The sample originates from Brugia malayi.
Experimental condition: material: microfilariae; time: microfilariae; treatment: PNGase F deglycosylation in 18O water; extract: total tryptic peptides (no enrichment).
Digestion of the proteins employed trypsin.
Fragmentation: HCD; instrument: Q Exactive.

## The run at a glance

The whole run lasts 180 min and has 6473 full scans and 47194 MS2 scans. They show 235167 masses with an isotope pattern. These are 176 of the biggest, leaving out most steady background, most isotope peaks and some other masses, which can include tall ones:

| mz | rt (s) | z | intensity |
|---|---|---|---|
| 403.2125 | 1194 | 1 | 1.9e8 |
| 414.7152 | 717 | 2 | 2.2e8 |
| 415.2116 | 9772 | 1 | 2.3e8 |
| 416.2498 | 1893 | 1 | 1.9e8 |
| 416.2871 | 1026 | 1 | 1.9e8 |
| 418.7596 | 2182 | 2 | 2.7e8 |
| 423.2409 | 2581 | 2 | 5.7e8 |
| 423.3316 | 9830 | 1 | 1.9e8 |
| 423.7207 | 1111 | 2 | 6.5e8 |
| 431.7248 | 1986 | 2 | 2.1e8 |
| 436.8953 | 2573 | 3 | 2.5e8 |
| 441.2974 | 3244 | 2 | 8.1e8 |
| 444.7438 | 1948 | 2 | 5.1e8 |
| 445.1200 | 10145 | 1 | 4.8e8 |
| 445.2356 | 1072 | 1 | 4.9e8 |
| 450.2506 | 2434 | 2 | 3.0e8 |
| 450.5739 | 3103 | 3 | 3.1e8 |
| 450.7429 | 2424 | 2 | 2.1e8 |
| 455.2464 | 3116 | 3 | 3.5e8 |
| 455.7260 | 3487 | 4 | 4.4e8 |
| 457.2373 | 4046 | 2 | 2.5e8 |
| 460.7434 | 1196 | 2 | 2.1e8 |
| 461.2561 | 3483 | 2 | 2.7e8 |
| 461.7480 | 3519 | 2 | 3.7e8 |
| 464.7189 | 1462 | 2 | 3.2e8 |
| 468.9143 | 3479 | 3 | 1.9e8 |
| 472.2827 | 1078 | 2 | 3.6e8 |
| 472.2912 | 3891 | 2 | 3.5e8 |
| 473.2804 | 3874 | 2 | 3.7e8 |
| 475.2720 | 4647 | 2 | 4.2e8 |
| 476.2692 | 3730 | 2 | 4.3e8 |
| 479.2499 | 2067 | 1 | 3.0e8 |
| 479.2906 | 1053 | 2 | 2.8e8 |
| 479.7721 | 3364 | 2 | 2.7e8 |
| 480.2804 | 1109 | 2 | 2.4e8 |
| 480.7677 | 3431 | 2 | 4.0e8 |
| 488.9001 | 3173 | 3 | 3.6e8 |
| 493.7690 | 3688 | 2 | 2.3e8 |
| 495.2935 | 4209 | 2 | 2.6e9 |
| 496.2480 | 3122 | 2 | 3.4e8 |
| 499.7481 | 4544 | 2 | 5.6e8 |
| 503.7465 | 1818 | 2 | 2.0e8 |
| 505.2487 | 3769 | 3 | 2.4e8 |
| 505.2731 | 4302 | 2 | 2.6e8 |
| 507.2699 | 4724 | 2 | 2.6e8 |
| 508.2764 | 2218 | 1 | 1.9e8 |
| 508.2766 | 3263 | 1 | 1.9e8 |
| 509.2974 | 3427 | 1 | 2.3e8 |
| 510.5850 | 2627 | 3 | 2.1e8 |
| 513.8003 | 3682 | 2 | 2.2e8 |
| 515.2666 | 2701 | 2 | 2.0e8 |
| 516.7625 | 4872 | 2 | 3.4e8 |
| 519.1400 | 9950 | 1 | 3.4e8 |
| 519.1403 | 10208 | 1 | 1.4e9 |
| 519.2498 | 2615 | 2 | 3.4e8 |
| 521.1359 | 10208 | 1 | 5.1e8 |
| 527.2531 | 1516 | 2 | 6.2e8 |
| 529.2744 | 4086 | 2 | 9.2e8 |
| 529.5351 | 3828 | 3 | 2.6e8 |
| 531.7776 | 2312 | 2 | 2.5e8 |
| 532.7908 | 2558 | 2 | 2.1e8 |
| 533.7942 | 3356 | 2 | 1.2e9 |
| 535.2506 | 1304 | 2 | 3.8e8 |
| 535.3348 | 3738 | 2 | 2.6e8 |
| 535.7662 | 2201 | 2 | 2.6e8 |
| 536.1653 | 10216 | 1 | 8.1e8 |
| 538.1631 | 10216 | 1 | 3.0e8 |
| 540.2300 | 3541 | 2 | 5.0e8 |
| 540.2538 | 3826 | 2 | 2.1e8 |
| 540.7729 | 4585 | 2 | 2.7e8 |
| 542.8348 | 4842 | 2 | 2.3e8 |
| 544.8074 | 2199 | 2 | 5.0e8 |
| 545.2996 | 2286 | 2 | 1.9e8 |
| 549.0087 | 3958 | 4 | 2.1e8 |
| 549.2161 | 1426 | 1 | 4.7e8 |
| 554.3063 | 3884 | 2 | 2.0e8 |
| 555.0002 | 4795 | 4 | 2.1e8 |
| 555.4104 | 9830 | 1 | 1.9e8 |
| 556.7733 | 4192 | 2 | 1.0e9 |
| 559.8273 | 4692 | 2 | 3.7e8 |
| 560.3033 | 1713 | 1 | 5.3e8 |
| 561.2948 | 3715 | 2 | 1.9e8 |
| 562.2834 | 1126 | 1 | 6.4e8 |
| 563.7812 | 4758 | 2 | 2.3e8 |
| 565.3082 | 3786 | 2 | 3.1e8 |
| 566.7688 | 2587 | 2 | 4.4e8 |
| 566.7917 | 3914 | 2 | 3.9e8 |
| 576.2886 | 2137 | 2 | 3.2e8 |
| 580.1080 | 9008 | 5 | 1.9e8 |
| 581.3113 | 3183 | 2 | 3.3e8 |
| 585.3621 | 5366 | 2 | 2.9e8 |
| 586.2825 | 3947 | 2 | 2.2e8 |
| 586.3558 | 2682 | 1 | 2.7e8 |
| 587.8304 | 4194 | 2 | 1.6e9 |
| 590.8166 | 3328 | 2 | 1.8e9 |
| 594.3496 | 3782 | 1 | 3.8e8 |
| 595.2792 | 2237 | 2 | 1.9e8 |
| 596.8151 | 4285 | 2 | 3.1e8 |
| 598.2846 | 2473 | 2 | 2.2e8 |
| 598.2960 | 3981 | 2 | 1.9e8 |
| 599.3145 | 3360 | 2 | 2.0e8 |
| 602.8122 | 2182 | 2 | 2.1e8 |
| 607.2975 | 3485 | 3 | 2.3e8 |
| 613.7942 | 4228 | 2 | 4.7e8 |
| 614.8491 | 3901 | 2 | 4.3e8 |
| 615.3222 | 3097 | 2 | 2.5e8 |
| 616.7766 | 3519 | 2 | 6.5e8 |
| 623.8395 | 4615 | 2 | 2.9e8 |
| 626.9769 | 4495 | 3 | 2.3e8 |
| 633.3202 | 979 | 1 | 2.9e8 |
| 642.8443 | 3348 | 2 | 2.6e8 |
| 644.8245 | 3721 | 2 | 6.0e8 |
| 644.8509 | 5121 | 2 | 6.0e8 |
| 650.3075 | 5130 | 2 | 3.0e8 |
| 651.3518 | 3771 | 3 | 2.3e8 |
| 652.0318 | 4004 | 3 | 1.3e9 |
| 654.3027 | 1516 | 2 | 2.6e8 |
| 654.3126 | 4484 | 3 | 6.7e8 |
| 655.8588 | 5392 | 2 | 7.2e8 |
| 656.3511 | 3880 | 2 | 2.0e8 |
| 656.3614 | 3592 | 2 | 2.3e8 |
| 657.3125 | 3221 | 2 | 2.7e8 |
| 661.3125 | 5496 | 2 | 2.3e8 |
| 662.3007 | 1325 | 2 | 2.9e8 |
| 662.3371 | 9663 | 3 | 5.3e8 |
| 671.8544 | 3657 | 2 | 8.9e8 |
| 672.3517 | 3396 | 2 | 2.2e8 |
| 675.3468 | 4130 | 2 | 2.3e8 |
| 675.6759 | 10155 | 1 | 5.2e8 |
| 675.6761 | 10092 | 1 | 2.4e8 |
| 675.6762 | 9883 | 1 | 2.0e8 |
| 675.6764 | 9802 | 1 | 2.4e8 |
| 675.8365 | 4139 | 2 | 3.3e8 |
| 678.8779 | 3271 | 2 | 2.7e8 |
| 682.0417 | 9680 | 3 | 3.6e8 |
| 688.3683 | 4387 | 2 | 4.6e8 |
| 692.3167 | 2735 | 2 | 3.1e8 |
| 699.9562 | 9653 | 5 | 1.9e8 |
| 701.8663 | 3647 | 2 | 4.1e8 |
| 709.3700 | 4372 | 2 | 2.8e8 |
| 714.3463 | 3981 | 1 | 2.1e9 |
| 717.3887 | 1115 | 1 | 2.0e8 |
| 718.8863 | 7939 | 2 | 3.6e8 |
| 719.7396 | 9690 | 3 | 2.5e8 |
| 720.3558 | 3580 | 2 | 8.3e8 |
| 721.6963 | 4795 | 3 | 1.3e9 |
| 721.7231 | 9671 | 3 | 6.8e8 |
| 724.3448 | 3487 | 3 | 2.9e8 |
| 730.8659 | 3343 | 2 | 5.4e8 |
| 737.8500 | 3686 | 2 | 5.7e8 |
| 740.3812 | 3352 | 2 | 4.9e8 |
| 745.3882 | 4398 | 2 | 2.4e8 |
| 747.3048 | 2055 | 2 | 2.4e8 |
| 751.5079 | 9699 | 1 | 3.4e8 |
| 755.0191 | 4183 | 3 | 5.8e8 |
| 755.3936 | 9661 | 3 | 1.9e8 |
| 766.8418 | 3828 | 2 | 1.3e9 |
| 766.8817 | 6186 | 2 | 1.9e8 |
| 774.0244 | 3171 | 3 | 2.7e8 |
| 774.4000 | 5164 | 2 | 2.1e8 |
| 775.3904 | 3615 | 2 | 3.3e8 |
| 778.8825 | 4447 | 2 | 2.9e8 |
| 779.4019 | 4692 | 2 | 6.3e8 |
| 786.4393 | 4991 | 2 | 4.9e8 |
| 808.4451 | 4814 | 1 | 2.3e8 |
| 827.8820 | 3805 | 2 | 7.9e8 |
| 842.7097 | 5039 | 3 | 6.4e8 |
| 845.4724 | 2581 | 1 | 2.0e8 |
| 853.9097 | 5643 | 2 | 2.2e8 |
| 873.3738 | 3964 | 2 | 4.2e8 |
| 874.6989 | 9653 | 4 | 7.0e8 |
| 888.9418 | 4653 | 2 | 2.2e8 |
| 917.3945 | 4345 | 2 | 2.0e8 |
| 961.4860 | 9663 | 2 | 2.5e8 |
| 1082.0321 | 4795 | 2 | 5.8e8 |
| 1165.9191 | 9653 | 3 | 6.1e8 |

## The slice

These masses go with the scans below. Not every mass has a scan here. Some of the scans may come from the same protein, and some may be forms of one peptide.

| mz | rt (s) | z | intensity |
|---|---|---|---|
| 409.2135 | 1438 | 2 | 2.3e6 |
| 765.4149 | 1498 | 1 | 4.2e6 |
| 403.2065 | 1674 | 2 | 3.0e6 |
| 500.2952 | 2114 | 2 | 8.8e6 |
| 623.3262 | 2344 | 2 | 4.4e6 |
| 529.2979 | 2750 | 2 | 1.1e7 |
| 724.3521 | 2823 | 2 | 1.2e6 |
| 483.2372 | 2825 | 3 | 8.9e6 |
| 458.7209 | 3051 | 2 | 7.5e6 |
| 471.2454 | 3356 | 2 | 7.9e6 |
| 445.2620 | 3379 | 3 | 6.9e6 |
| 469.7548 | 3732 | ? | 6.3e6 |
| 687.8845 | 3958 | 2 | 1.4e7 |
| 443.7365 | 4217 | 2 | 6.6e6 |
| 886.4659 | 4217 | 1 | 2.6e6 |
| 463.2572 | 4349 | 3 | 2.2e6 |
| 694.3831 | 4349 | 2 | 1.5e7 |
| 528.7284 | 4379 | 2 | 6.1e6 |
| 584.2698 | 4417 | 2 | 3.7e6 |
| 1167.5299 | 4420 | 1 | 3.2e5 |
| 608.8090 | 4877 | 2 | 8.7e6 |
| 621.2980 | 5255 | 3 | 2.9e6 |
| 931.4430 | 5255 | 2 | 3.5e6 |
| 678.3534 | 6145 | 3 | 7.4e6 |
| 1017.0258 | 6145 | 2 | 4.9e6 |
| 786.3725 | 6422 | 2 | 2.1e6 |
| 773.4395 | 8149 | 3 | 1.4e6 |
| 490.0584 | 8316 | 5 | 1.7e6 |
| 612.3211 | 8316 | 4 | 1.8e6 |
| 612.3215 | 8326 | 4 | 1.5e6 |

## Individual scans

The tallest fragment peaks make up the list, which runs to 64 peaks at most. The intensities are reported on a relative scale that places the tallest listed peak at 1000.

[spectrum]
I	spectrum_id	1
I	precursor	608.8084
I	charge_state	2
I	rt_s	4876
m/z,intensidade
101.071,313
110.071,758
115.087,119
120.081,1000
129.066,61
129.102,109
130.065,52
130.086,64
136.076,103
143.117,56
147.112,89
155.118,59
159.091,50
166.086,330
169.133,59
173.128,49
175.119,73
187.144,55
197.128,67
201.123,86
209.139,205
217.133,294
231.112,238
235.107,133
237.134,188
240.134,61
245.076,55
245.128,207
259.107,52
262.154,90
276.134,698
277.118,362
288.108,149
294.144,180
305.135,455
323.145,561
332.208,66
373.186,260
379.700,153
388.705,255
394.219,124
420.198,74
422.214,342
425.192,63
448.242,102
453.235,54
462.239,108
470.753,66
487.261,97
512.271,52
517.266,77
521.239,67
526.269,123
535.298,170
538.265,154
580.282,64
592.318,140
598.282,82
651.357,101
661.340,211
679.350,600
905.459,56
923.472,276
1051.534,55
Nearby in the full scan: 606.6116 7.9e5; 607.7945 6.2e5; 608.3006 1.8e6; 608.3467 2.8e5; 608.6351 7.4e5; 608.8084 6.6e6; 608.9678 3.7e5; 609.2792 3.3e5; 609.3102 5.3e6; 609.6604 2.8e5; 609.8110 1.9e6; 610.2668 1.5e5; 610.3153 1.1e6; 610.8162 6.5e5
Best hit: GQHVLGSPFQF (prob. 99%)
Source protein: Bm6990 (Bm6990, A0A1U7F3R9)
Labelled peaks:
  101.07 Q immonium
  110.07 H immonium
  120.08 F immonium
  166.09 y1
  209.14 int(HV-CO)
  217.13 int(PF-CO)
  237.13 int(HV)
  245.13 int(PF)
  276.13 y2-H2O
  277.12 y2-NH3
  294.14 y2
  305.14 b3-H2O
  323.15 b3
  373.19 int(PFQ)
  379.70 b8-H2O^2+
  388.71 b8^2+
  394.22 a4
  422.21 b4
  453.24 b9-H2O^2+
  462.24 b9^2+
  517.27 b10-H2O^2+
  521.24 y4-NH3
  526.27 b10^2+
  535.30 b5
  538.27 y4
  592.32 b6
  651.36 a7
  661.34 b7-H2O
  679.35 b7
  905.46 b9-H2O
  923.47 b9
  1051.53 b10

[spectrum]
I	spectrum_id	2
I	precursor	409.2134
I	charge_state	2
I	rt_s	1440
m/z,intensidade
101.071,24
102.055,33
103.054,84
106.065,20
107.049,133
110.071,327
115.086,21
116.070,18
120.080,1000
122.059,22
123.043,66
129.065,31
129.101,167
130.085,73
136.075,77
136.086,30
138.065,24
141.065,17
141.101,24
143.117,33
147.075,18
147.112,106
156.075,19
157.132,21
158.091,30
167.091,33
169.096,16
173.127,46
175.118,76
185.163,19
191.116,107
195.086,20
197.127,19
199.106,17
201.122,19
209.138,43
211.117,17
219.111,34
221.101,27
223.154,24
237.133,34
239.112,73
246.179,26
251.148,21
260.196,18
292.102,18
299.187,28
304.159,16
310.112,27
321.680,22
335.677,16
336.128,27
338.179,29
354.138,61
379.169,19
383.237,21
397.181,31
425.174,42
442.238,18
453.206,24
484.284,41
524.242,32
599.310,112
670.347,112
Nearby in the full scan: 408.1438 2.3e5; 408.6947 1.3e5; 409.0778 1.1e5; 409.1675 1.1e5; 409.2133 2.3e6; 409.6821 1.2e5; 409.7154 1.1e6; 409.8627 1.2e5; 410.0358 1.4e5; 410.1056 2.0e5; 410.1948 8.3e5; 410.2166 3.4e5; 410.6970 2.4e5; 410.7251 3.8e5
Best hit: FADTHVK (prob. 95%)
Source protein: Bm6990 (Bm6990, A0A1U7F3R9)
Labelled peaks:
  110.07 H immonium
  120.08 F immonium
  129.10 y1-H2O
  130.09 y1-NH3
  147.11 y1
  191.12 a2
  209.14 int(HV-CO)
  211.12 int(TH-CO)
  219.11 b2
  221.10 int(TH-H2O)
  237.13 int(HV)
  239.11 int(TH)
  246.18 y2
  335.68 y6^2+
  336.13 int(DTH-H2O)
  338.18 int(THV)
  354.14 int(DTH)
  383.24 y3
  425.17 int(ADTH)
  453.21 int(DTHV)
  484.28 y4
  599.31 y5
  670.35 y6

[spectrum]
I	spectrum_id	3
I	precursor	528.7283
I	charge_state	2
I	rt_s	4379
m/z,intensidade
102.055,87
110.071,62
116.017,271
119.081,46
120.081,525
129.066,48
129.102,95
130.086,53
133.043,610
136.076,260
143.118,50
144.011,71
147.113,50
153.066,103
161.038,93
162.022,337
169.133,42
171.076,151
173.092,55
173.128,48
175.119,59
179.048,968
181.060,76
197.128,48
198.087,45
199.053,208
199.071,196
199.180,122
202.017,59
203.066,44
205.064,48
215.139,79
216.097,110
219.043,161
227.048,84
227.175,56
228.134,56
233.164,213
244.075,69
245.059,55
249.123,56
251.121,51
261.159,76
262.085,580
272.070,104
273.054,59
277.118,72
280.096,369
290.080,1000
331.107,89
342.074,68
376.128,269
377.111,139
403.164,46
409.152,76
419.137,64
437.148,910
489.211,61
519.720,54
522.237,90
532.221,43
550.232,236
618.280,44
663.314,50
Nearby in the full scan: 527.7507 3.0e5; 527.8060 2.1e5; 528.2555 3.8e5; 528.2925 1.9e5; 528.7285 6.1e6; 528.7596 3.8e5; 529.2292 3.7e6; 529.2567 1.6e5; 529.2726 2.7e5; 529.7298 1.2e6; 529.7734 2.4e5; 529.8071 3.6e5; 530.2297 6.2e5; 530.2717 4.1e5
Best hit: C(cam)EFIINTC(cam) (prob. 99%)
Source protein: Bm6990 (Bm6990, A0A1U7F3R9)
Labelled peaks:
  102.06 E immonium
  120.08 F immonium
  133.04 a1
  161.04 y1-H2O
  179.05 y1
  198.09 int(NT-H2O)
  199.18 int(II-CO)
  216.10 int(NT)
  227.18 int(II)
  228.13 int(IN)
  233.16 int(FI-CO)
  249.12 int(EF-CO)
  261.16 int(FI)
  262.09 a2
  272.07 b2-H2O
  277.12 int(EF)
  280.10 y2
  290.08 b2
  376.13 y3-H2O
  377.11 y3-NH3
  409.15 a3
  419.14 b3-H2O
  437.15 b3
  489.21 y4-H2O
  519.72 prec-H2O^2+
  522.24 a4
  532.22 b4-H2O
  550.23 b4
  663.31 b5

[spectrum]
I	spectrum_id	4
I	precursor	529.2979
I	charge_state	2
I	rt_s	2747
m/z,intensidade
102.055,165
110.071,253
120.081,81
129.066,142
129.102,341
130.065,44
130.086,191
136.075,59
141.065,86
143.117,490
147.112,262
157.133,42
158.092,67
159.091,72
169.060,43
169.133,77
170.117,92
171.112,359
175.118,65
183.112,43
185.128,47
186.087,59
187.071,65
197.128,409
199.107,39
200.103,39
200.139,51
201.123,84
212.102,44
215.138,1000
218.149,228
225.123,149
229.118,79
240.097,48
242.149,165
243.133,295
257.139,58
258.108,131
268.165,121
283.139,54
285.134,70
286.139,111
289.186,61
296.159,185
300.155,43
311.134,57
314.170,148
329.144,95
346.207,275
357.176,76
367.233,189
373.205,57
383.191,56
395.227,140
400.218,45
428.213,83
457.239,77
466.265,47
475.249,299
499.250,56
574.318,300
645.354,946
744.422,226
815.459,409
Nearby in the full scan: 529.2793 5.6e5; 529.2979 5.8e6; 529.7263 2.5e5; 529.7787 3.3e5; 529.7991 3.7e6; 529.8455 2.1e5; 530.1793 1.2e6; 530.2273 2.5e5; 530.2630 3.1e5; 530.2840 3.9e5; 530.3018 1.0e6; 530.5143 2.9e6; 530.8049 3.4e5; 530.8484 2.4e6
Best hit: ELAVAVEGAAK (prob. 99%)
Source protein: Bm6990 (Bm6990, A0A1U7F3R9)
Labelled peaks:
  102.06 a1
  129.07 int(GA)
  129.10 y1-H2O
  130.09 y1-NH3
  143.12 int(AV-CO)
  147.11 y1
  157.13 int(LA-CO)
  169.06 int(EG-H2O)
  171.11 int(AV)
  185.13 int(LA)
  187.07 int(EG)
  200.10 int(GAA)
  200.14 y2-H2O
  201.12 y2-NH3
  215.14 a2
  218.15 y2
  225.12 b2-H2O
  229.12 int(VE)
  240.10 int(EGA-H2O)
  242.15 int(AVA)
  243.13 b2
  258.11 int(EGA)
  286.14 int(VEG)
  289.19 y3
  296.16 b3-H2O
  300.16 int(AVE)
  314.17 b3
  329.14 int(EGAA)
  346.21 y4
  357.18 int(AVEG)
  395.23 b4-H2O
  457.24 y5-H2O
  466.27 b5-H2O
  475.25 y5
  574.32 y6
  645.35 y7
  744.42 y8
  815.46 y9

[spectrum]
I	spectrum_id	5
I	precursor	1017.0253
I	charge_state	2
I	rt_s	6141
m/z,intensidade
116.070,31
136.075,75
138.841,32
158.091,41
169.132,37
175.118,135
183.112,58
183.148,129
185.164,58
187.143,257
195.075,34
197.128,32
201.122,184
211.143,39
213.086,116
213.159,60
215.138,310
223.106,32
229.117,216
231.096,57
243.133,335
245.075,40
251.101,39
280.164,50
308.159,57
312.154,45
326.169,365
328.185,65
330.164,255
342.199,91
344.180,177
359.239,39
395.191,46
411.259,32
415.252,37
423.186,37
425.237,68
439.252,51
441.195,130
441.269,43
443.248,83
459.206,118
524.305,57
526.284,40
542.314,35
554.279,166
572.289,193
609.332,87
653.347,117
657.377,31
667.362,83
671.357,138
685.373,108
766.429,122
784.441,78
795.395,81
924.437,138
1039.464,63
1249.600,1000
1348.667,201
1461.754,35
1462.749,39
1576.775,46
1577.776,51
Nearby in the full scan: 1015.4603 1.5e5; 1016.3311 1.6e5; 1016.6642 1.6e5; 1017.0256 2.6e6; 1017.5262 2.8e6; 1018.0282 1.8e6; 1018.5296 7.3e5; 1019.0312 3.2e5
Best hit: IETIDIVPIDEGESYALR (prob. 99%)
Source protein: Bm6990 (Bm6990, A0A1U7F3R9)
Labelled peaks:
  136.08 Y immonium
  158.09 y1-NH3
  169.13 int(VP-CO)
  175.12 y1
  183.15 int(PI-CO)
  185.16 int(IV-CO)
  197.13 int(VP)
  201.12 int(ID-CO)
  211.14 int(PI)
  213.09 int(ET-H2O)
  213.16 int(IV)
  215.14 a2
  223.11 int(SY-CO)
  229.12 int(ID)
  231.10 int(ET)
  243.13 b2
  245.08 int(DE)
  251.10 int(SY)
  312.15 int(TID-H2O)
  326.17 b3-H2O
  328.19 int(DIV)
  330.16 int(TID)
  342.20 int(IDI)
  344.18 b3
  359.24 y3
  425.24 int(DIVP)
  439.25 b4-H2O
  441.27 int(IDIV)
  443.25 int(TIDI)
  459.21 int(ETID)
  554.28 b5-H2O
  572.29 b5
  609.33 y5
  657.38 a6
  667.36 b6-H2O
  685.37 b6
  766.43 b7-H2O
  784.44 b7
  795.40 y7
  924.44 y8
  1039.46 y9
  1249.60 y11
  1348.67 y12
  1461.75 y13
  1462.75 y13 isotope
  1576.78 y14
  1577.78 y14 isotope

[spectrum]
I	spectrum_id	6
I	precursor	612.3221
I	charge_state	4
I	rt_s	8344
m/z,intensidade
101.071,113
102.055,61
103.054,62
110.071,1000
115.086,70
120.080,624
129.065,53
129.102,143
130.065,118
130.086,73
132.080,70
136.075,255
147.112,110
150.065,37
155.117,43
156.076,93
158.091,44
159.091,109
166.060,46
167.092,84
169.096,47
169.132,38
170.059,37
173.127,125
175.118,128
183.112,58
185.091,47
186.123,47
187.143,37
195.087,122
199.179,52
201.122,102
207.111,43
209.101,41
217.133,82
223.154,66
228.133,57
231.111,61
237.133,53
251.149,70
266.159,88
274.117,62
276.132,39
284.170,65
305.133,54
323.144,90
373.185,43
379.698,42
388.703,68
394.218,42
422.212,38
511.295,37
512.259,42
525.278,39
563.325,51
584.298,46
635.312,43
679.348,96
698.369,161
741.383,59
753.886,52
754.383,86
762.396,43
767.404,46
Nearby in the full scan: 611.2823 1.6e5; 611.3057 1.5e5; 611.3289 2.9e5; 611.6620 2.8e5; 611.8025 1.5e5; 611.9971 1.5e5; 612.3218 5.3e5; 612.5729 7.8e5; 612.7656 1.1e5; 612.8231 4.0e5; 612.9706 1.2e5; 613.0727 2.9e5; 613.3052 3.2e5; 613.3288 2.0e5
Relative to scan 1, the neutral mass is about 1229.66 Da heavier. The peaks in common include scan 1's b3, b4, b7 and b8^2+.
Best hit: GQHVLGSPFQFTVGHITEVGAHK (prob. 90%)
Source protein: Bm6990 (Bm6990, A0A1U7F3R9)
Labelled peaks:
  101.07 Q immonium
  102.06 E immonium
  110.07 H immonium
  120.08 F immonium
  129.07 int(GA)
  129.10 y1-H2O
  130.09 y1-NH3
  147.11 y1
  158.09 a2
  167.09 int(GH-CO)
  173.13 int(TV-CO)
  183.11 int(TV-H2O)
  185.09 int(SP)
  195.09 int(GH)
  201.12 int(TV)
  209.10 int(AH)
  223.15 int(HI-CO)
  228.13 int(VGA)
  237.13 int(HV)
  251.15 int(HI)
  266.16 y2-H2O
  276.13 int(FQ)
  284.17 y2
  305.13 b3-H2O
  323.14 b3
  373.19 int(PFQ)
  379.70 b8-H2O^2+
  388.70 b8^2+
  394.22 y4-H2O
  422.21 b4
  511.30 y5
  679.35 b7
  698.37 y13^2+
  741.38 y7
  753.89 y14-NH3^2+
  754.38 y14-NH3^2+ isotope
  762.40 y14^2+

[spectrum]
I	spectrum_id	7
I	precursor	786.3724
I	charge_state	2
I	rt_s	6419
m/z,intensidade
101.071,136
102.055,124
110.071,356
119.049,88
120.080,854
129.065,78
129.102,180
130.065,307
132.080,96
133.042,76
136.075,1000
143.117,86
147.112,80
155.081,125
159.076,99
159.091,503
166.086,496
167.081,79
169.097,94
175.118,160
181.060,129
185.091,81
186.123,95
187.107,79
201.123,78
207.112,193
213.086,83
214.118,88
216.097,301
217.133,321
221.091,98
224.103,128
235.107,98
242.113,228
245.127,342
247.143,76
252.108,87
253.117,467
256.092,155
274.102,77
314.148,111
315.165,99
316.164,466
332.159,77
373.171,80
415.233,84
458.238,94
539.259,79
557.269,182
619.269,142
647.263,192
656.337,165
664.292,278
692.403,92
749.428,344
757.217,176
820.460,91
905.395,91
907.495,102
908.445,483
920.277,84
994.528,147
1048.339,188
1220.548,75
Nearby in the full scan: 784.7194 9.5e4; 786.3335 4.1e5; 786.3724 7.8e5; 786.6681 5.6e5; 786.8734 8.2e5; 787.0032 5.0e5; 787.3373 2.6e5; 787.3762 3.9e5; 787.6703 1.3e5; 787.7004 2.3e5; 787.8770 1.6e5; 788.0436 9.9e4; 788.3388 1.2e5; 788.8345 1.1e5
Best hit: YGETNVPGSPFAVSF (prob. 90%)
Source protein: Bm6990 (Bm6990, A0A1U7F3R9)
Labelled peaks:
  102.06 E immonium
  120.08 F immonium
  136.08 Y immonium
  166.09 y1
  221.09 b2
  224.10 int(PGS-H2O)
  235.11 y2-H2O
  242.11 int(PGS)
  253.12 y2
  314.15 int(SPF-H2O)
  315.17 int(TNV)
  316.16 int(PFA)
  332.16 int(SPF)
  415.23 int(PFAV)
  557.27 int(PGSPFA)
  647.26 b6-NH3
  664.29 b6
  905.40 b9
  908.45 y9
  1220.55 b12

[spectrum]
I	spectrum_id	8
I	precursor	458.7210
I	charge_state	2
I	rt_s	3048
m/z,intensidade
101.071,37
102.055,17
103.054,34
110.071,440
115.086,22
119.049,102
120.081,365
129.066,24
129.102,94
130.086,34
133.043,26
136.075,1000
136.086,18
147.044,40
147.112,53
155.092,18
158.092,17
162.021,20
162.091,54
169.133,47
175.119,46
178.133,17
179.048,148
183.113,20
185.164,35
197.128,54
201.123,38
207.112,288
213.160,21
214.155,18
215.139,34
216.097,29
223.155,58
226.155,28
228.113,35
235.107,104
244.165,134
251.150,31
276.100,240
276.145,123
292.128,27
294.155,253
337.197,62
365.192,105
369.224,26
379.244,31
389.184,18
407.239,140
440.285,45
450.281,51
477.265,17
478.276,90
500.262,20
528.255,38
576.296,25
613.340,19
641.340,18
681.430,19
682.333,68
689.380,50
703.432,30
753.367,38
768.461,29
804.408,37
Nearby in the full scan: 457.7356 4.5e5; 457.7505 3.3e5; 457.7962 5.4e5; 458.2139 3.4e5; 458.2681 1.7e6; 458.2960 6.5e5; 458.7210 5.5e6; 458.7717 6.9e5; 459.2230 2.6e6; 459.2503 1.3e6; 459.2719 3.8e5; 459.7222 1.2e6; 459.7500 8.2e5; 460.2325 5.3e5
Best hit: YAGVHIPC(cam) (prob. 98%)
Source protein: Bm6990 (Bm6990, A0A1U7F3R9)
Labelled peaks:
  101.07 int(AG-CO)
  110.07 H immonium
  129.07 int(AG)
  133.04 C(cam) immonium
  136.08 Y immonium
  179.05 y1
  207.11 a2
  223.16 int(HI-CO)
  235.11 b2
  251.15 int(HI)
  276.10 y2
  292.13 b3
  294.16 int(GVH)
  365.19 int(AGVH)
  389.18 y3
  407.24 int(GVHI)
  500.26 a5
  528.26 b5
  613.34 a6
  641.34 b6
  682.33 y6
  753.37 y7

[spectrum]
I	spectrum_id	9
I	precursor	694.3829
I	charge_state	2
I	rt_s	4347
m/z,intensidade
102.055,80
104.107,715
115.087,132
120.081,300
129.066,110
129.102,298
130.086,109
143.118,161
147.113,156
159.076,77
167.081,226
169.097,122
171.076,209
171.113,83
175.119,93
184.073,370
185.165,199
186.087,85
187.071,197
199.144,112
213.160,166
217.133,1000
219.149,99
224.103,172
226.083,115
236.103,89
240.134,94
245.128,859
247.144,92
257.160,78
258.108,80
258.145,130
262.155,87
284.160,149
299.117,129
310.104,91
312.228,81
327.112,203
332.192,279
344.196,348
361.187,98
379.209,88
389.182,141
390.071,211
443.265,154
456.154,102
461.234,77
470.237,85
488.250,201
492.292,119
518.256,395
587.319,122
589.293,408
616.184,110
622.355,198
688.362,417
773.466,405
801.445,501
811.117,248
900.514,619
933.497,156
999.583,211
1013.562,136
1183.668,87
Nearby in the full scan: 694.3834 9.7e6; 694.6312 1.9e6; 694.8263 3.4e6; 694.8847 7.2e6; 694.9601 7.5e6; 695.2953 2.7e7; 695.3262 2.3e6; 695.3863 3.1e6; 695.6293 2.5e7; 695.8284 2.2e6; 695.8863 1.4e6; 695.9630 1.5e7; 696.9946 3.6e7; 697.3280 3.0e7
Best hit: GSPFVVIVAGEGQK (prob. 99%)
Source protein: Bm6990 (Bm6990, A0A1U7F3R9)
Labelled peaks:
  102.06 E immonium
  120.08 F immonium
  129.10 y1-H2O
  130.09 y1-NH3
  147.11 y1
  224.10 b3-H2O
  257.16 y2-H2O
  258.11 int(AGE)
  258.15 y2-NH3
  312.23 int(VVI)
  332.19 y3
  344.20 int(PFV)
  361.19 a4
  389.18 b4
  443.27 int(PFVV)
  461.23 y4
  470.24 b5-H2O
  488.25 b5
  518.26 y5
  587.32 b6
  589.29 y6
  622.36 y12^2+
  688.36 y7
  801.45 y8
  900.51 y9
  999.58 y10

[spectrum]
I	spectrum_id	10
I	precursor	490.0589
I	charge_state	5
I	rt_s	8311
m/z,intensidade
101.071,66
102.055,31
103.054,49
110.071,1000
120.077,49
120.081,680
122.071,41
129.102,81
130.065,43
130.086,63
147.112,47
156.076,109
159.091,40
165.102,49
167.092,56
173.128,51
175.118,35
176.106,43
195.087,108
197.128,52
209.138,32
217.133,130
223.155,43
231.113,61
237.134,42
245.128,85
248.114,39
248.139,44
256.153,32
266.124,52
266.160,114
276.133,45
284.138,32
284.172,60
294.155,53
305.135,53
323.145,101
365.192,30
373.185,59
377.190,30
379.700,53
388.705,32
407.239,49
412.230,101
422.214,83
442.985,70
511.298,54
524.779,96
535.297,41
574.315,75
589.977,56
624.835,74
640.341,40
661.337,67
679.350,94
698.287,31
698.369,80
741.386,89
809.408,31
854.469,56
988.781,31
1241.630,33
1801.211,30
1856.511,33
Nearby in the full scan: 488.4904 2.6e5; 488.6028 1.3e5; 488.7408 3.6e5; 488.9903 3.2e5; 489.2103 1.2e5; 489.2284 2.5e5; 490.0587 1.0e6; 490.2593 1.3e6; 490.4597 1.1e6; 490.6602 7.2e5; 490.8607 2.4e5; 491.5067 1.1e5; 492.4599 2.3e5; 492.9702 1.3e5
The same neutral mass as scan 6, in a different charge state. Shared peaks include that scan's b4, b7, b8^2+, y1, y2, y5, y7 and y13^2+.
Best hit: GQHVLGSPFQFTVGHITEVGAHK (prob. 99%)
Source protein: Bm6990 (Bm6990, A0A1U7F3R9)
Labelled peaks:
  101.07 Q immonium
  102.06 E immonium
  110.07 H immonium
  120.08 F immonium
  129.10 y1-H2O
  130.09 y1-NH3
  147.11 y1
  167.09 int(GH-CO)
  195.09 int(GH)
  209.14 int(HV-CO)
  217.13 int(PF-CO)
  237.13 int(HV)
  245.13 int(PF)
  248.14 int(FQ-CO)
  256.15 y5^2+
  266.12 int(QH)
  266.16 y2-H2O
  276.13 int(FQ)
  284.17 y2
  294.16 int(VGH)
  305.14 b3-H2O
  323.15 b3
  365.19 int(QHV)
  373.19 int(PFQ)
  379.70 b8-H2O^2+
  388.71 b8^2+
  407.24 int(HVLG)
  412.23 y4
  422.21 b4
  511.30 y5
  524.78 y10^2+
  535.30 b5
  574.32 y11^2+
  589.98 y16^3+
  624.84 y12^2+
  640.34 y6
  661.34 b7-H2O
  679.35 b7
  698.37 y13^2+
  741.39 y7
  854.47 y8

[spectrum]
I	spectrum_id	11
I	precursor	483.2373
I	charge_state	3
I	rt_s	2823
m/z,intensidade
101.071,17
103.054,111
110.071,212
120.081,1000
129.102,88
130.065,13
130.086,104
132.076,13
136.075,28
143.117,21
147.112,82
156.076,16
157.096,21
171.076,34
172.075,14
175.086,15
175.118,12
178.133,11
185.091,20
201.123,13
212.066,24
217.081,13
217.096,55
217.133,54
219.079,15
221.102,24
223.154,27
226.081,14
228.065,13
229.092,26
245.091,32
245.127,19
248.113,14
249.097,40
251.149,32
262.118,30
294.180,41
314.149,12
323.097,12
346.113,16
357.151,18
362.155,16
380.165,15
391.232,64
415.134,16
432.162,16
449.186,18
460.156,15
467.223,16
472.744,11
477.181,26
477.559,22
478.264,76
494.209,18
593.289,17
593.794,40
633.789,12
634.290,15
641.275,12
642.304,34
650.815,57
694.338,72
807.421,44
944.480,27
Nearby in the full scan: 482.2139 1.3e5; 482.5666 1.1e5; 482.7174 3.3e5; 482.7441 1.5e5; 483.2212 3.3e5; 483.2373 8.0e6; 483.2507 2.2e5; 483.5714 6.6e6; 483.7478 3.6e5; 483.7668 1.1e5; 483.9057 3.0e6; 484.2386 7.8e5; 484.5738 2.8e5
Best hit: FNNQHITDSPFK (prob. 99%)
Source protein: Bm6990 (Bm6990, A0A1U7F3R9)
Labelled peaks:
  101.07 Q immonium
  110.07 H immonium
  120.08 F immonium
  129.10 y1-H2O
  130.09 y1-NH3
  147.11 y1
  157.10 int(SP-CO)
  185.09 int(SP)
  217.08 int(TD)
  217.13 int(PF-CO)
  223.15 int(HI-CO)
  229.09 int(NN)
  245.09 b2-NH3
  245.13 int(PF)
  251.15 int(HI)
  262.12 b2
  294.18 y2
  357.15 int(NNQ)
  380.17 int(NQH)
  391.23 y3
  467.22 int(HITD)
  472.74 y8^2+
  477.56 prec-NH3^3+
  478.26 y4
  494.21 int(NNQH)
  593.29 y5
  593.79 y10^2+
  641.28 b5
  650.82 y11^2+
  694.34 y6
  807.42 y7
  944.48 y8

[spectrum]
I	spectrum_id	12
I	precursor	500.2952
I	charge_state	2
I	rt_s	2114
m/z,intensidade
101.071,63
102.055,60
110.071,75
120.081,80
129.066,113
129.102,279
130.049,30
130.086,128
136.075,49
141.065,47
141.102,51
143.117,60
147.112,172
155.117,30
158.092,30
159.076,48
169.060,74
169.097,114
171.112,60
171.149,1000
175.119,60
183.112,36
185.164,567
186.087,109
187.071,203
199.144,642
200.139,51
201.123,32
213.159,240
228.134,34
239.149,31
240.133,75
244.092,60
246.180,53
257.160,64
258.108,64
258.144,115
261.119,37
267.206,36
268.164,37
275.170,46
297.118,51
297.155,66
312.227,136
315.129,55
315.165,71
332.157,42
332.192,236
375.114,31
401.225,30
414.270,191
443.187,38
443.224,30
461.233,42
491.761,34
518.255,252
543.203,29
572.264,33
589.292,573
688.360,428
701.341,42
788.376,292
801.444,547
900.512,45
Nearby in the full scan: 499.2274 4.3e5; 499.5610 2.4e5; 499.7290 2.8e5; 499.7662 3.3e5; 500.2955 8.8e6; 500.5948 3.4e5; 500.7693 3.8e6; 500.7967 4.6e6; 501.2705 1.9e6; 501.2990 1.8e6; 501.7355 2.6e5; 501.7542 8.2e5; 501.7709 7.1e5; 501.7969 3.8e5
Against scan 9, the neutral mass is about 388.18 Da lighter. The peaks in common include scan 9's y1, y3, y4, y5, y6, y7, y8 and y9. Moved by the same mass: that scan's b6 to 199.14 (b2 here).
Best hit: VVIVAGEGQK (prob. 99%)
Source protein: Bm6990 (Bm6990, A0A1U7F3R9)
Labelled peaks:
  101.07 Q immonium
  102.06 E immonium
  129.07 int(AG)
  129.10 y1-H2O
  130.09 y1-NH3
  143.12 int(VA-CO)
  147.11 y1
  158.09 int(GQ-CO)
  159.08 int(GE-CO)
  169.06 int(GE-H2O)
  171.11 int(VA)
  171.15 a2
  185.16 int(VI-CO)
  186.09 int(GQ)
  187.07 int(GE)
  199.14 b2
  213.16 int(VI)
  228.13 int(VAG)
  244.09 int(GEG)
  257.16 y2-H2O
  258.11 int(AGE)
  258.14 y2-NH3
  275.17 y2
  297.12 int(EGQ-H2O)
  312.23 b3
  315.13 int(EGQ)
  315.17 y3-NH3
  332.19 y3
  401.23 y8^2+
  443.22 y4-H2O
  461.23 y4
  518.26 y5
  572.26 y6-NH3
  589.29 y6
  688.36 y7
  801.44 y8
  900.51 y9

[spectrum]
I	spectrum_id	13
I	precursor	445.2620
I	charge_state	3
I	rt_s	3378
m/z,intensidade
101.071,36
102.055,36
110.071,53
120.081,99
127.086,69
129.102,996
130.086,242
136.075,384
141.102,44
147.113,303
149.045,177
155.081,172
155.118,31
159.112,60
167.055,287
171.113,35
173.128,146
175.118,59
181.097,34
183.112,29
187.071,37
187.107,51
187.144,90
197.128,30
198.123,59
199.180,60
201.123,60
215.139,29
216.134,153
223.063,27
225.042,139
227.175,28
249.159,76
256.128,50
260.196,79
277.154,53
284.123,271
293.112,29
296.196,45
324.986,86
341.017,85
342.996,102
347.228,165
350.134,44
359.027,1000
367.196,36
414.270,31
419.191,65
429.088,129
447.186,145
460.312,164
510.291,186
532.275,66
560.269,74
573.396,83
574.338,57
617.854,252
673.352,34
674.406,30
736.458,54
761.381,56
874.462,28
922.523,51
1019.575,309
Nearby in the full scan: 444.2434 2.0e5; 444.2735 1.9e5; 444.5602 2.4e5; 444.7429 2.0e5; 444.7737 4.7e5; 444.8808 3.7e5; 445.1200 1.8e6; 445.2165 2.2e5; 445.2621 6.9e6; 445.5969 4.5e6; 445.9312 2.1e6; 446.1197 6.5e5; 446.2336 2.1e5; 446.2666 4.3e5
Best hit: VSKPGEYLISIK (prob. 99%)
Source protein: Bm6990 (Bm6990, A0A1U7F3R9)
Labelled peaks:
  102.06 E immonium
  129.10 y1-H2O
  130.09 y1-NH3
  136.08 Y immonium
  147.11 y1
  159.11 a2
  187.11 b2
  260.20 y2
  284.12 int(PGE)
  347.23 y3
  350.13 int(GEY)
  447.19 int(PGEY)
  460.31 y4
  510.29 y9^2+
  560.27 int(PGEYL)
  573.40 y5
  574.34 y10^2+
  617.85 y11^2+
  673.35 int(PGEYLI)
  736.46 y6
  761.38 b7
  874.46 b8
  922.52 y8
  1019.58 y9

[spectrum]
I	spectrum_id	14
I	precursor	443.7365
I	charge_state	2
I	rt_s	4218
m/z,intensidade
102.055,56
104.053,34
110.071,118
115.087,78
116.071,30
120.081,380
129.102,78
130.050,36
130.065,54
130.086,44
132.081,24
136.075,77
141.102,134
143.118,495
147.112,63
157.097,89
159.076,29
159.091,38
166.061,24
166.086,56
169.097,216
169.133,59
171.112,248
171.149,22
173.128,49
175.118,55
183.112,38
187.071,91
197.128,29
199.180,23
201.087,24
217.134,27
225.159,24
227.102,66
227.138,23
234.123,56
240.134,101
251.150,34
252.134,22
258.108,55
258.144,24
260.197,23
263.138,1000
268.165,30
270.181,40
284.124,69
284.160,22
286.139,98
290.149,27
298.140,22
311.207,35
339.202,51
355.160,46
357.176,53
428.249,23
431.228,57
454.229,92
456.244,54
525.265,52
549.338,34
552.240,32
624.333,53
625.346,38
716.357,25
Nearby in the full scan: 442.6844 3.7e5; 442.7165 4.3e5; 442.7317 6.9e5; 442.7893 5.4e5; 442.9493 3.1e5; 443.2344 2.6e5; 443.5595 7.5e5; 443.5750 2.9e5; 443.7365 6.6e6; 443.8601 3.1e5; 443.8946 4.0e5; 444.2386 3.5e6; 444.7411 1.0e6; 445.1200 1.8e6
Best hit: AVVGEPAPF (prob. 95%)
Source protein: Bm6990 (Bm6990, A0A1U7F3R9)
Labelled peaks:
  102.06 E immonium
  120.08 F immonium
  129.10 int(VG-CO)
  141.10 int(PA-CO)
  143.12 a2
  157.10 int(VG)
  159.08 int(GE-CO)
  166.09 y1
  169.10 int(PA)
  171.11 b2
  187.07 int(GE)
  227.10 int(EP)
  263.14 y2
  270.18 b3
  284.12 int(GEP)
  286.14 int(VGE)
  298.14 int(EPA)
  355.16 int(GEPA)
  428.25 a5
  431.23 y4
  456.24 b5
  624.33 b7
  716.36 y7

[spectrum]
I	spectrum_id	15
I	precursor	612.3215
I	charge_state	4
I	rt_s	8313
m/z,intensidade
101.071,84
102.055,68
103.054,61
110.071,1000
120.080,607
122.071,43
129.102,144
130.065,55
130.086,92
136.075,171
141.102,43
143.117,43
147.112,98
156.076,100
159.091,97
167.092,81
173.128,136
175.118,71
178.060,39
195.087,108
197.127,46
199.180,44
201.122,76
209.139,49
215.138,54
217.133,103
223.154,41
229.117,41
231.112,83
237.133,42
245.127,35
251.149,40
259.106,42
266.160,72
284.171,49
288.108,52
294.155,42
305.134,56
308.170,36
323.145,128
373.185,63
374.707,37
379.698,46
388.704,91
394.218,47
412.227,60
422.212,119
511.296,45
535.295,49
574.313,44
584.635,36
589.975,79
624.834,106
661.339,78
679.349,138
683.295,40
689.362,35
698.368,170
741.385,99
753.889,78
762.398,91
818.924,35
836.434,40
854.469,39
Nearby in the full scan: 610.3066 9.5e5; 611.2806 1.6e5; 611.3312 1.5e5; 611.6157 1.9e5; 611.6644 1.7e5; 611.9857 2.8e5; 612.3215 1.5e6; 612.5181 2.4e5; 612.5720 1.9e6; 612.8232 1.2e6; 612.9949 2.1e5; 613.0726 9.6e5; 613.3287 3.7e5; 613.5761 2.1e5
The same neutral mass as scan 10, in a different charge state and at about the same time. Shared peaks include that scan's y4, y5, y7, y8, y11^2+, y12^2+, y13^2+ and y16^3+.
Best hit: GQHVLGSPFQFTVGHITEVGAHK (prob. 99%)
Source protein: Bm6990 (Bm6990, A0A1U7F3R9)
Labelled peaks:
  101.07 Q immonium
  102.06 E immonium
  110.07 H immonium
  120.08 F immonium
  129.10 y1-H2O
  130.09 y1-NH3
  147.11 y1
  167.09 int(GH-CO)
  173.13 int(TV-CO)
  195.09 int(GH)
  197.13 int(IT-H2O)
  201.12 int(TV)
  209.14 int(HV-CO)
  215.14 int(IT)
  217.13 int(PF-CO)
  223.15 int(HI-CO)
  229.12 int(EV)
  237.13 int(HV)
  245.13 int(PF)
  251.15 int(HI)
  266.16 y2-H2O
  284.17 y2
  294.16 int(VGH)
  305.13 b3-H2O
  308.17 int(GHI)
  323.15 b3
  373.19 int(PFQ)
  379.70 b8-H2O^2+
  388.70 b8^2+
  394.22 y4-H2O
  412.23 y4
  422.21 b4
  511.30 y5
  535.30 b5
  574.31 y11^2+
  589.98 y16^3+
  624.83 y12^2+
  661.34 b7-H2O
  679.35 b7
  689.36 y13-H2O^2+
  698.37 y13^2+
  741.39 y7
  753.89 y14-NH3^2+
  762.40 y14^2+
  854.47 y8

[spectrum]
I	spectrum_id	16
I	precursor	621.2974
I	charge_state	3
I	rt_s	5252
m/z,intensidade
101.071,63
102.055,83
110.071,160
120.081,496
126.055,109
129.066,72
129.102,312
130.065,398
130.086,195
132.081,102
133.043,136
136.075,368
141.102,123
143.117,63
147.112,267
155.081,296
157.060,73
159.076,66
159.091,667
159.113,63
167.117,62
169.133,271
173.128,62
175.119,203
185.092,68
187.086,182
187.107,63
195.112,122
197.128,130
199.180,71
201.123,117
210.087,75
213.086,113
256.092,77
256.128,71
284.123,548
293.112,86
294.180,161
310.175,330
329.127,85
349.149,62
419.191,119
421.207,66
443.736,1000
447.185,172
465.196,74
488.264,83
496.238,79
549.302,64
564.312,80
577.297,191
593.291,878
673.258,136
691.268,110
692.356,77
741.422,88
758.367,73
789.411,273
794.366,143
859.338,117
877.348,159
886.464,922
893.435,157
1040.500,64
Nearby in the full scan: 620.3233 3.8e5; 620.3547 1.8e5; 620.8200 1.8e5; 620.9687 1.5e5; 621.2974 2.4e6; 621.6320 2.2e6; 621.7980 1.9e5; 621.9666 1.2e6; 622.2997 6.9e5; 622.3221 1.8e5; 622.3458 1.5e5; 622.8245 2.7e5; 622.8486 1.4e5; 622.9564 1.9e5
Best hit: DGTC(cam)SVAWVPPVPGEYK (prob. 99%)
Source protein: Bm6990 (Bm6990, A0A1U7F3R9)
Labelled peaks:
  102.06 E immonium
  129.10 y1-H2O
  130.09 y1-NH3
  133.04 C(cam) immonium
  136.08 Y immonium
  147.11 y1
  155.08 int(PG)
  159.08 int(GT)
  159.09 W immonium
  159.11 int(SV-CO)
  167.12 int(PP-CO)
  169.13 int(VP-CO)
  187.11 int(SV)
  195.11 int(PP)
  197.13 int(VP)
  256.09 b3-H2O
  284.12 int(PGE)
  293.11 int(EY)
  294.18 int(VPP)
  310.18 y2
  421.21 y3-H2O
  443.74 y8^2+
  447.19 int(PGEY)
  496.24 y4
  577.30 int(PPVPGE)
  593.29 y5
  673.26 b7-H2O
  691.27 b7
  692.36 y6
  789.41 y7
  859.34 b8-H2O
  877.35 b8
  886.46 y8

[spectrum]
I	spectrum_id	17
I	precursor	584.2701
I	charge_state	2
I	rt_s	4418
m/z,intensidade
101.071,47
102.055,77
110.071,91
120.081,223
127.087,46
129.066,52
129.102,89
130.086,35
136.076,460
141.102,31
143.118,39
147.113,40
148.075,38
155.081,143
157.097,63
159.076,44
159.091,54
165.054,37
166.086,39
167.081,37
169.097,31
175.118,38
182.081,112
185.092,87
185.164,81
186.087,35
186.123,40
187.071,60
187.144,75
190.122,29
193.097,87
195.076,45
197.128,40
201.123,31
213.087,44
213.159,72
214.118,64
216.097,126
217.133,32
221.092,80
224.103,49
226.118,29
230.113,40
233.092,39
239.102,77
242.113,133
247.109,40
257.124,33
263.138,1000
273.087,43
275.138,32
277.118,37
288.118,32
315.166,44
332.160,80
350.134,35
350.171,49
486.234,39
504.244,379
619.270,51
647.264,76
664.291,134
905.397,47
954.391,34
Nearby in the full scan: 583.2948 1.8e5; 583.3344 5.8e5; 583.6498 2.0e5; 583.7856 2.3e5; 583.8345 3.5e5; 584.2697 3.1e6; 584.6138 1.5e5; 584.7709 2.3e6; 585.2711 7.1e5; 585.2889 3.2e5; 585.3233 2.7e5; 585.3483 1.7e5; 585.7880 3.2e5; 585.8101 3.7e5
Compared with scan 7, this peptide measures about 404.20 Da lighter. The peaks in common include that scan's b2, b6, b9 and y1. Moved by the same mass: scan 7's y9 to 504.24 (y5 here).
Best hit: YGETNVPGSPF (prob. 99%)
Source protein: Bm6990 (Bm6990, A0A1U7F3R9)
Labelled peaks:
  102.06 E immonium
  120.08 F immonium
  127.09 int(PG-CO)
  136.08 Y immonium
  148.08 y1-H2O
  155.08 int(PG)
  157.10 int(SP-CO)
  159.08 int(GE-CO)
  166.09 y1
  167.08 int(SP-H2O)
  185.09 int(SP)
  186.12 int(NV-CO)
  187.07 int(GE)
  193.10 a2
  197.13 int(VP)
  214.12 int(NV)
  216.10 int(TN)
  221.09 b2
  224.10 int(PGS-H2O)
  242.11 int(PGS)
  263.14 y2
  288.12 int(GET)
  315.17 int(TNV)
  332.16 y3-H2O
  350.13 b3
  350.17 y3
  486.23 y5-H2O
  504.24 y5
  647.26 b6-NH3
  664.29 b6
  905.40 b9

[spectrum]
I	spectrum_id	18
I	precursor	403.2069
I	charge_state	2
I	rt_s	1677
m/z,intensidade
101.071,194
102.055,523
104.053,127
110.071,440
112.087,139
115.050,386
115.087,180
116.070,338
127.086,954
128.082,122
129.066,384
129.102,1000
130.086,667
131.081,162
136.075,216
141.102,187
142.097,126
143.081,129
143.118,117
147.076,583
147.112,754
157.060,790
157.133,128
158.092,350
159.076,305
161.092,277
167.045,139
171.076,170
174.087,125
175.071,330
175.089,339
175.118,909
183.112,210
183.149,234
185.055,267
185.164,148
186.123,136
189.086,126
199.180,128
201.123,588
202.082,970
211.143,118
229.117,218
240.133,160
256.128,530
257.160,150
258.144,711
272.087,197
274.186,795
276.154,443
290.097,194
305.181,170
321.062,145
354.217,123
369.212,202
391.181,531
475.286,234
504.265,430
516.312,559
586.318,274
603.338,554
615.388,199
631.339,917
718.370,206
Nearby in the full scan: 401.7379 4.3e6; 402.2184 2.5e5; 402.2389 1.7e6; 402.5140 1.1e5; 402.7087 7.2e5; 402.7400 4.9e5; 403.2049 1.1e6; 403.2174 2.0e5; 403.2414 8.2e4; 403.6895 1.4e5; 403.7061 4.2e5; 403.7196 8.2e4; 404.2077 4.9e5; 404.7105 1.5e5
Best hit: SSDIEVR (prob. 95%)
Source protein: Bm6990 (Bm6990, A0A1U7F3R9)
Labelled peaks:
  102.06 E immonium
  112.09 R-NH3 immonium
  147.08 a2
  157.06 b2-H2O
  158.09 y1-NH3
  175.07 b2
  175.12 y1
  257.16 y2-NH3
  272.09 b3-H2O
  274.19 y2
  290.10 b3
  516.31 y4
  631.34 y5
  718.37 y6

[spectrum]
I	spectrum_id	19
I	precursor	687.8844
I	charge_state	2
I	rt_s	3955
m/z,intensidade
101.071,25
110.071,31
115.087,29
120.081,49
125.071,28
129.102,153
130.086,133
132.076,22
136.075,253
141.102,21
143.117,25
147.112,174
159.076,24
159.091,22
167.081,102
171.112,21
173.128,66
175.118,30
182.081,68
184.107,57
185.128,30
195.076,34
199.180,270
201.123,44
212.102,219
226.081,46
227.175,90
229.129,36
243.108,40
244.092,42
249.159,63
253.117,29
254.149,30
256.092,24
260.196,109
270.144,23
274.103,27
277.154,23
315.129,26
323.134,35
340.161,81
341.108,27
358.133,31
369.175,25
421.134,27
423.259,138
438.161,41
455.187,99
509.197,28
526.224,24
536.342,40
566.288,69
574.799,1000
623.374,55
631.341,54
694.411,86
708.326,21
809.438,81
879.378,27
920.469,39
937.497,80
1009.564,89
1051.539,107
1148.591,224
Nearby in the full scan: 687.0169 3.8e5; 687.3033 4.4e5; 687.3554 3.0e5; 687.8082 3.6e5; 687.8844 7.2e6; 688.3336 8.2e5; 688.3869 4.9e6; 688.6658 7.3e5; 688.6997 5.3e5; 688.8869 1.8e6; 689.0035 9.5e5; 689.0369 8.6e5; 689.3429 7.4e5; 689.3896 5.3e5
Best hit: ILPNQDASIYLK (prob. 99%)
Source protein: Bm6990 (Bm6990, A0A1U7F3R9)
Labelled peaks:
  101.07 Q immonium
  129.10 y1-H2O
  130.09 y1-NH3
  136.08 Y immonium
  147.11 y1
  159.08 int(AS)
  173.13 int(SI-CO)
  184.11 int(PN-CO)
  199.18 a2
  201.12 int(SI)
  212.10 int(PN)
  227.18 b2
  243.11 int(NQ)
  244.09 int(QD)
  249.16 int(IY-CO)
  256.09 int(DAS-H2O)
  260.20 y2
  274.10 int(DAS)
  277.15 int(IY)
  315.13 int(QDA)
  340.16 int(PNQ)
  358.13 int(NQD)
  423.26 y3
  455.19 int(PNQD)
  526.22 int(PNQDA)
  536.34 y4
  566.29 y10-NH3^2+
  574.80 y10^2+
  623.37 y5
  631.34 y11^2+
  694.41 y6
  809.44 y7
  920.47 y8-NH3
  937.50 y8
  1051.54 y9
  1148.59 y10

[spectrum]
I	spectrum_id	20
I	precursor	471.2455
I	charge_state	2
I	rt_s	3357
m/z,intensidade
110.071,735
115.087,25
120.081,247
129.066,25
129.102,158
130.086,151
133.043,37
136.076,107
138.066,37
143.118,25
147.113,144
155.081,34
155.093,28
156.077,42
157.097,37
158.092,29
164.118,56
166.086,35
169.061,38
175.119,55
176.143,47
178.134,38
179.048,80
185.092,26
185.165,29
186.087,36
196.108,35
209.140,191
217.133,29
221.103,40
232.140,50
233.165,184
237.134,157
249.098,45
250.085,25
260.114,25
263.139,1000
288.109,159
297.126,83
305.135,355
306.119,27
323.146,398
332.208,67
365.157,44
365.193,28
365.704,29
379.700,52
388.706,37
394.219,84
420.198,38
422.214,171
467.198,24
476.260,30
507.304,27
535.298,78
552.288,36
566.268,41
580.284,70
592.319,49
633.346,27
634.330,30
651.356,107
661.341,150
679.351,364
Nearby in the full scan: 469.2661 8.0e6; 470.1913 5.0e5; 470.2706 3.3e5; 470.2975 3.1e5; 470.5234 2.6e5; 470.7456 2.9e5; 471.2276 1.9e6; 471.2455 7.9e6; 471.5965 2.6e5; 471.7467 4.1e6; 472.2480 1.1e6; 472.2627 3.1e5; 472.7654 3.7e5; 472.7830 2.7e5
Relative to scan 1, the neutral mass is about 275.13 Da lighter. The peaks in common include that scan's b3, b4, b5, b6, b7, b8^2+ and y1. Moved by the same mass: scan 1's y4 to 263.14 (y2 here).
Best hit: GQHVLGSPF (prob. 99%)
Source protein: Bm6990 (Bm6990, A0A1U7F3R9)
Labelled peaks:
  110.07 H immonium
  120.08 F immonium
  157.10 int(SP-CO)
  158.09 a2
  166.09 y1
  169.06 b2-NH3
  185.09 int(SP)
  186.09 b2
  209.14 int(HV-CO)
  237.13 int(HV)
  263.14 y2
  305.14 b3-H2O
  306.12 b3-NH3
  323.15 b3
  365.19 int(QHV)
  379.70 b8-H2O^2+
  388.71 b8^2+
  394.22 a4
  422.21 b4
  507.30 a5
  535.30 b5
  592.32 b6
  651.36 a7
  661.34 b7-H2O
  679.35 b7

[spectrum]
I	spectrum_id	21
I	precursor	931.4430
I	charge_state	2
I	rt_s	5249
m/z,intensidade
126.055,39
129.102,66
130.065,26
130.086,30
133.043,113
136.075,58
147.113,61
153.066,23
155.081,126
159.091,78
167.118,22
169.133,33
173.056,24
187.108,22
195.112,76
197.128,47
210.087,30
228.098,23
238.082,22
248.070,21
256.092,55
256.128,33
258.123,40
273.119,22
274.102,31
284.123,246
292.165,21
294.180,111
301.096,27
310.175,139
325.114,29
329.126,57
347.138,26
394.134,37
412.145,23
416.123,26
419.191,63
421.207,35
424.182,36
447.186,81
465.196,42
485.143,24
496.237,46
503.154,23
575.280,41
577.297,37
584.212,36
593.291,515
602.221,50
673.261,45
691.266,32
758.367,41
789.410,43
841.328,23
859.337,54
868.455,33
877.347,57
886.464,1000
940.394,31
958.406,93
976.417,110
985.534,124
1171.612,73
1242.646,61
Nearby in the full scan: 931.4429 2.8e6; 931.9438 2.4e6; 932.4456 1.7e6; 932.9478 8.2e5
Same neutral mass as scan 16, at another charge and at about the same time. Recurring here: that scan's b7, b8, y1, y2, y4, y5, y7 and y8.
Best hit: DGTC(cam)SVAWVPPVPGEYK (prob. 99%)
Source protein: Bm6990 (Bm6990, A0A1U7F3R9)
Labelled peaks:
  129.10 y1-H2O
  130.09 y1-NH3
  133.04 C(cam) immonium
  136.08 Y immonium
  147.11 y1
  155.08 int(PG)
  159.09 W immonium
  167.12 int(PP-CO)
  169.13 int(VP-CO)
  173.06 b2
  187.11 int(SV)
  195.11 int(PP)
  197.13 int(VP)
  248.07 int(C(cam)S)
  256.09 b3-H2O
  258.12 int(AW)
  274.10 b3
  284.12 int(PGE)
  292.17 y2-H2O
  294.18 int(VPP)
  310.18 y2
  329.13 int(C(cam)SV-H2O)
  347.14 int(C(cam)SV)
  416.12 b4-H2O
  421.21 y3-H2O
  447.19 int(PGEY)
  496.24 y4
  503.15 b5-H2O
  575.28 y5-H2O
  577.30 int(PPVPGE)
  593.29 y5
  602.22 b6-H2O
  673.26 b7-H2O
  691.27 b7
  789.41 y7
  859.34 b8-H2O
  868.46 y8-H2O
  877.35 b8
  886.46 y8
  958.41 b9-H2O
  976.42 b9
  985.53 y9
  1171.61 y10
  1242.65 y11

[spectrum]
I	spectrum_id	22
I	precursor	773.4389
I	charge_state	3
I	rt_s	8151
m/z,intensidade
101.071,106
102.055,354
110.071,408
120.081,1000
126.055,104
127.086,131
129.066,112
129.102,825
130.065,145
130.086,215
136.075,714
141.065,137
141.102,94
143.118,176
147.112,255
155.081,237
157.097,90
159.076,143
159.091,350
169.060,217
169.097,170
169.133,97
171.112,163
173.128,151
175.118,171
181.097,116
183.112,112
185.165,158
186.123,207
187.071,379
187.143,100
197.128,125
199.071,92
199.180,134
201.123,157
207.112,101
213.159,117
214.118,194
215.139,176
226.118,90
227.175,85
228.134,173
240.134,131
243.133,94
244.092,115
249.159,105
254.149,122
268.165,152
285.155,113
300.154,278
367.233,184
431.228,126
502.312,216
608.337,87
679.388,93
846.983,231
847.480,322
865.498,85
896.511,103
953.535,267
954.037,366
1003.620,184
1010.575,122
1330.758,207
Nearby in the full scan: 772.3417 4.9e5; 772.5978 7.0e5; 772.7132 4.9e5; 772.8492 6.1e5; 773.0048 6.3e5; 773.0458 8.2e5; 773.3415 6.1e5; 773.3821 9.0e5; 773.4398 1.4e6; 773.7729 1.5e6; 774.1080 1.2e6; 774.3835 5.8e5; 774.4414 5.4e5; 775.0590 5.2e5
Best hit: EGLINVAYKPTEPGIYILSIK (prob. 90%)
Source protein: Bm6990 (Bm6990, A0A1U7F3R9)
Labelled peaks:
  102.06 a1
  129.10 y1-H2O
  130.09 y1-NH3
  136.08 Y immonium
  147.11 y1
  159.08 a2
  169.06 b2-H2O
  187.07 b2
  268.17 int(PGI)
  285.16 int(NVA)
  300.15 b3
  431.23 int(PGIY)
  502.31 y9^2+
  608.34 b6-H2O
  846.98 y15^2+
  847.48 y15^2+ isotope
  896.51 y16^2+
  953.54 y17^2+
  954.04 y17^2+ isotope
  1003.62 y9
  1330.76 y12

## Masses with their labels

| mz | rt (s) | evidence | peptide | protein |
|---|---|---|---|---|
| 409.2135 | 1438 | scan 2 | FADTHVK | Bm6990 (A0A1U7F3R9) |
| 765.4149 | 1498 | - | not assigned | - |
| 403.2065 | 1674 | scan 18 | SSDIEVR | Bm6990 (A0A1U7F3R9) |
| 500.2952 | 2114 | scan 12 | VVIVAGEGQK | Bm6990 (A0A1U7F3R9) |
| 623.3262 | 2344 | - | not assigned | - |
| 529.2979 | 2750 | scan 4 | ELAVAVEGAAK | Bm6990 (A0A1U7F3R9) |
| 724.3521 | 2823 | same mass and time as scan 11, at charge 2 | FNNQHITDSPFK | Bm6990 (A0A1U7F3R9) |
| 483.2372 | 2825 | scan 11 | FNNQHITDSPFK | Bm6990 (A0A1U7F3R9) |
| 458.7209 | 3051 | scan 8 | YAGVHIPC(cam) | Bm6990 (A0A1U7F3R9) |
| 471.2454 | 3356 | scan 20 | GQHVLGSPF | Bm6990 (A0A1U7F3R9) |
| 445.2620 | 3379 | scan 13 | VSKPGEYLISIK | Bm6990 (A0A1U7F3R9) |
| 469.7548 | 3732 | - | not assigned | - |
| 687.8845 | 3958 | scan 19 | ILPNQDASIYLK | Bm6990 (A0A1U7F3R9) |
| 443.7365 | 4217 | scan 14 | AVVGEPAPF | Bm6990 (A0A1U7F3R9) |
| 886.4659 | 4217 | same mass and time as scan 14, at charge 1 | AVVGEPAPF | Bm6990 (A0A1U7F3R9) |
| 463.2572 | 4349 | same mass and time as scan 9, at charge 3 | GSPFVVIVAGEGQK | Bm6990 (A0A1U7F3R9) |
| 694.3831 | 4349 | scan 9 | GSPFVVIVAGEGQK | Bm6990 (A0A1U7F3R9) |
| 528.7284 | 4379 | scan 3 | C(cam)EFIINTC(cam) | Bm6990 (A0A1U7F3R9) |
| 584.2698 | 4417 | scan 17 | YGETNVPGSPF | Bm6990 (A0A1U7F3R9) |
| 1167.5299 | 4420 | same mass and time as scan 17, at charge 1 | YGETNVPGSPF | Bm6990 (A0A1U7F3R9) |
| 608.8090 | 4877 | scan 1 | GQHVLGSPFQF | Bm6990 (A0A1U7F3R9) |
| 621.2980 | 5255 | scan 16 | DGTC(cam)SVAWVPPVPGEYK | Bm6990 (A0A1U7F3R9) |
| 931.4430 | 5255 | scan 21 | DGTC(cam)SVAWVPPVPGEYK | Bm6990 (A0A1U7F3R9) |
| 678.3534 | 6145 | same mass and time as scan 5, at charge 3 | IETIDIVPIDEGESYALR | Bm6990 (A0A1U7F3R9) |
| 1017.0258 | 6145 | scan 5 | IETIDIVPIDEGESYALR | Bm6990 (A0A1U7F3R9) |
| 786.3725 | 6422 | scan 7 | YGETNVPGSPFAVSF | Bm6990 (A0A1U7F3R9) |
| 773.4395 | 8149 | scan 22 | EGLINVAYKPTEPGIYILSIK | Bm6990 (A0A1U7F3R9) |
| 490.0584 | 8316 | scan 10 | GQHVLGSPFQFTVGHITEVGAHK | Bm6990 (A0A1U7F3R9) |
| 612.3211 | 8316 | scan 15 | GQHVLGSPFQFTVGHITEVGAHK | Bm6990 (A0A1U7F3R9) |
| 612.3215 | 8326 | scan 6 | GQHVLGSPFQFTVGHITEVGAHK | Bm6990 (A0A1U7F3R9) |

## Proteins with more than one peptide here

- Scans 1, 2, 3, 4, 5, 6, 7, 8, 9, 10, 11, 12, 13, 14, 15, 16, 17, 18, 19, 20, 21 and 22: 19 peptides of Bm6990 (Bm6990, A0A1U7F3R9). These scans cover residues 1422-1430, 1441-1451, 1461-1477, 1489-1502, 1642-1669, 1699-1710, 1730-1736, 1763-1785, 1844-1867, 1919-1936, 1992-1999, 2045-2052 and 2173-2187 of its 2187 residues.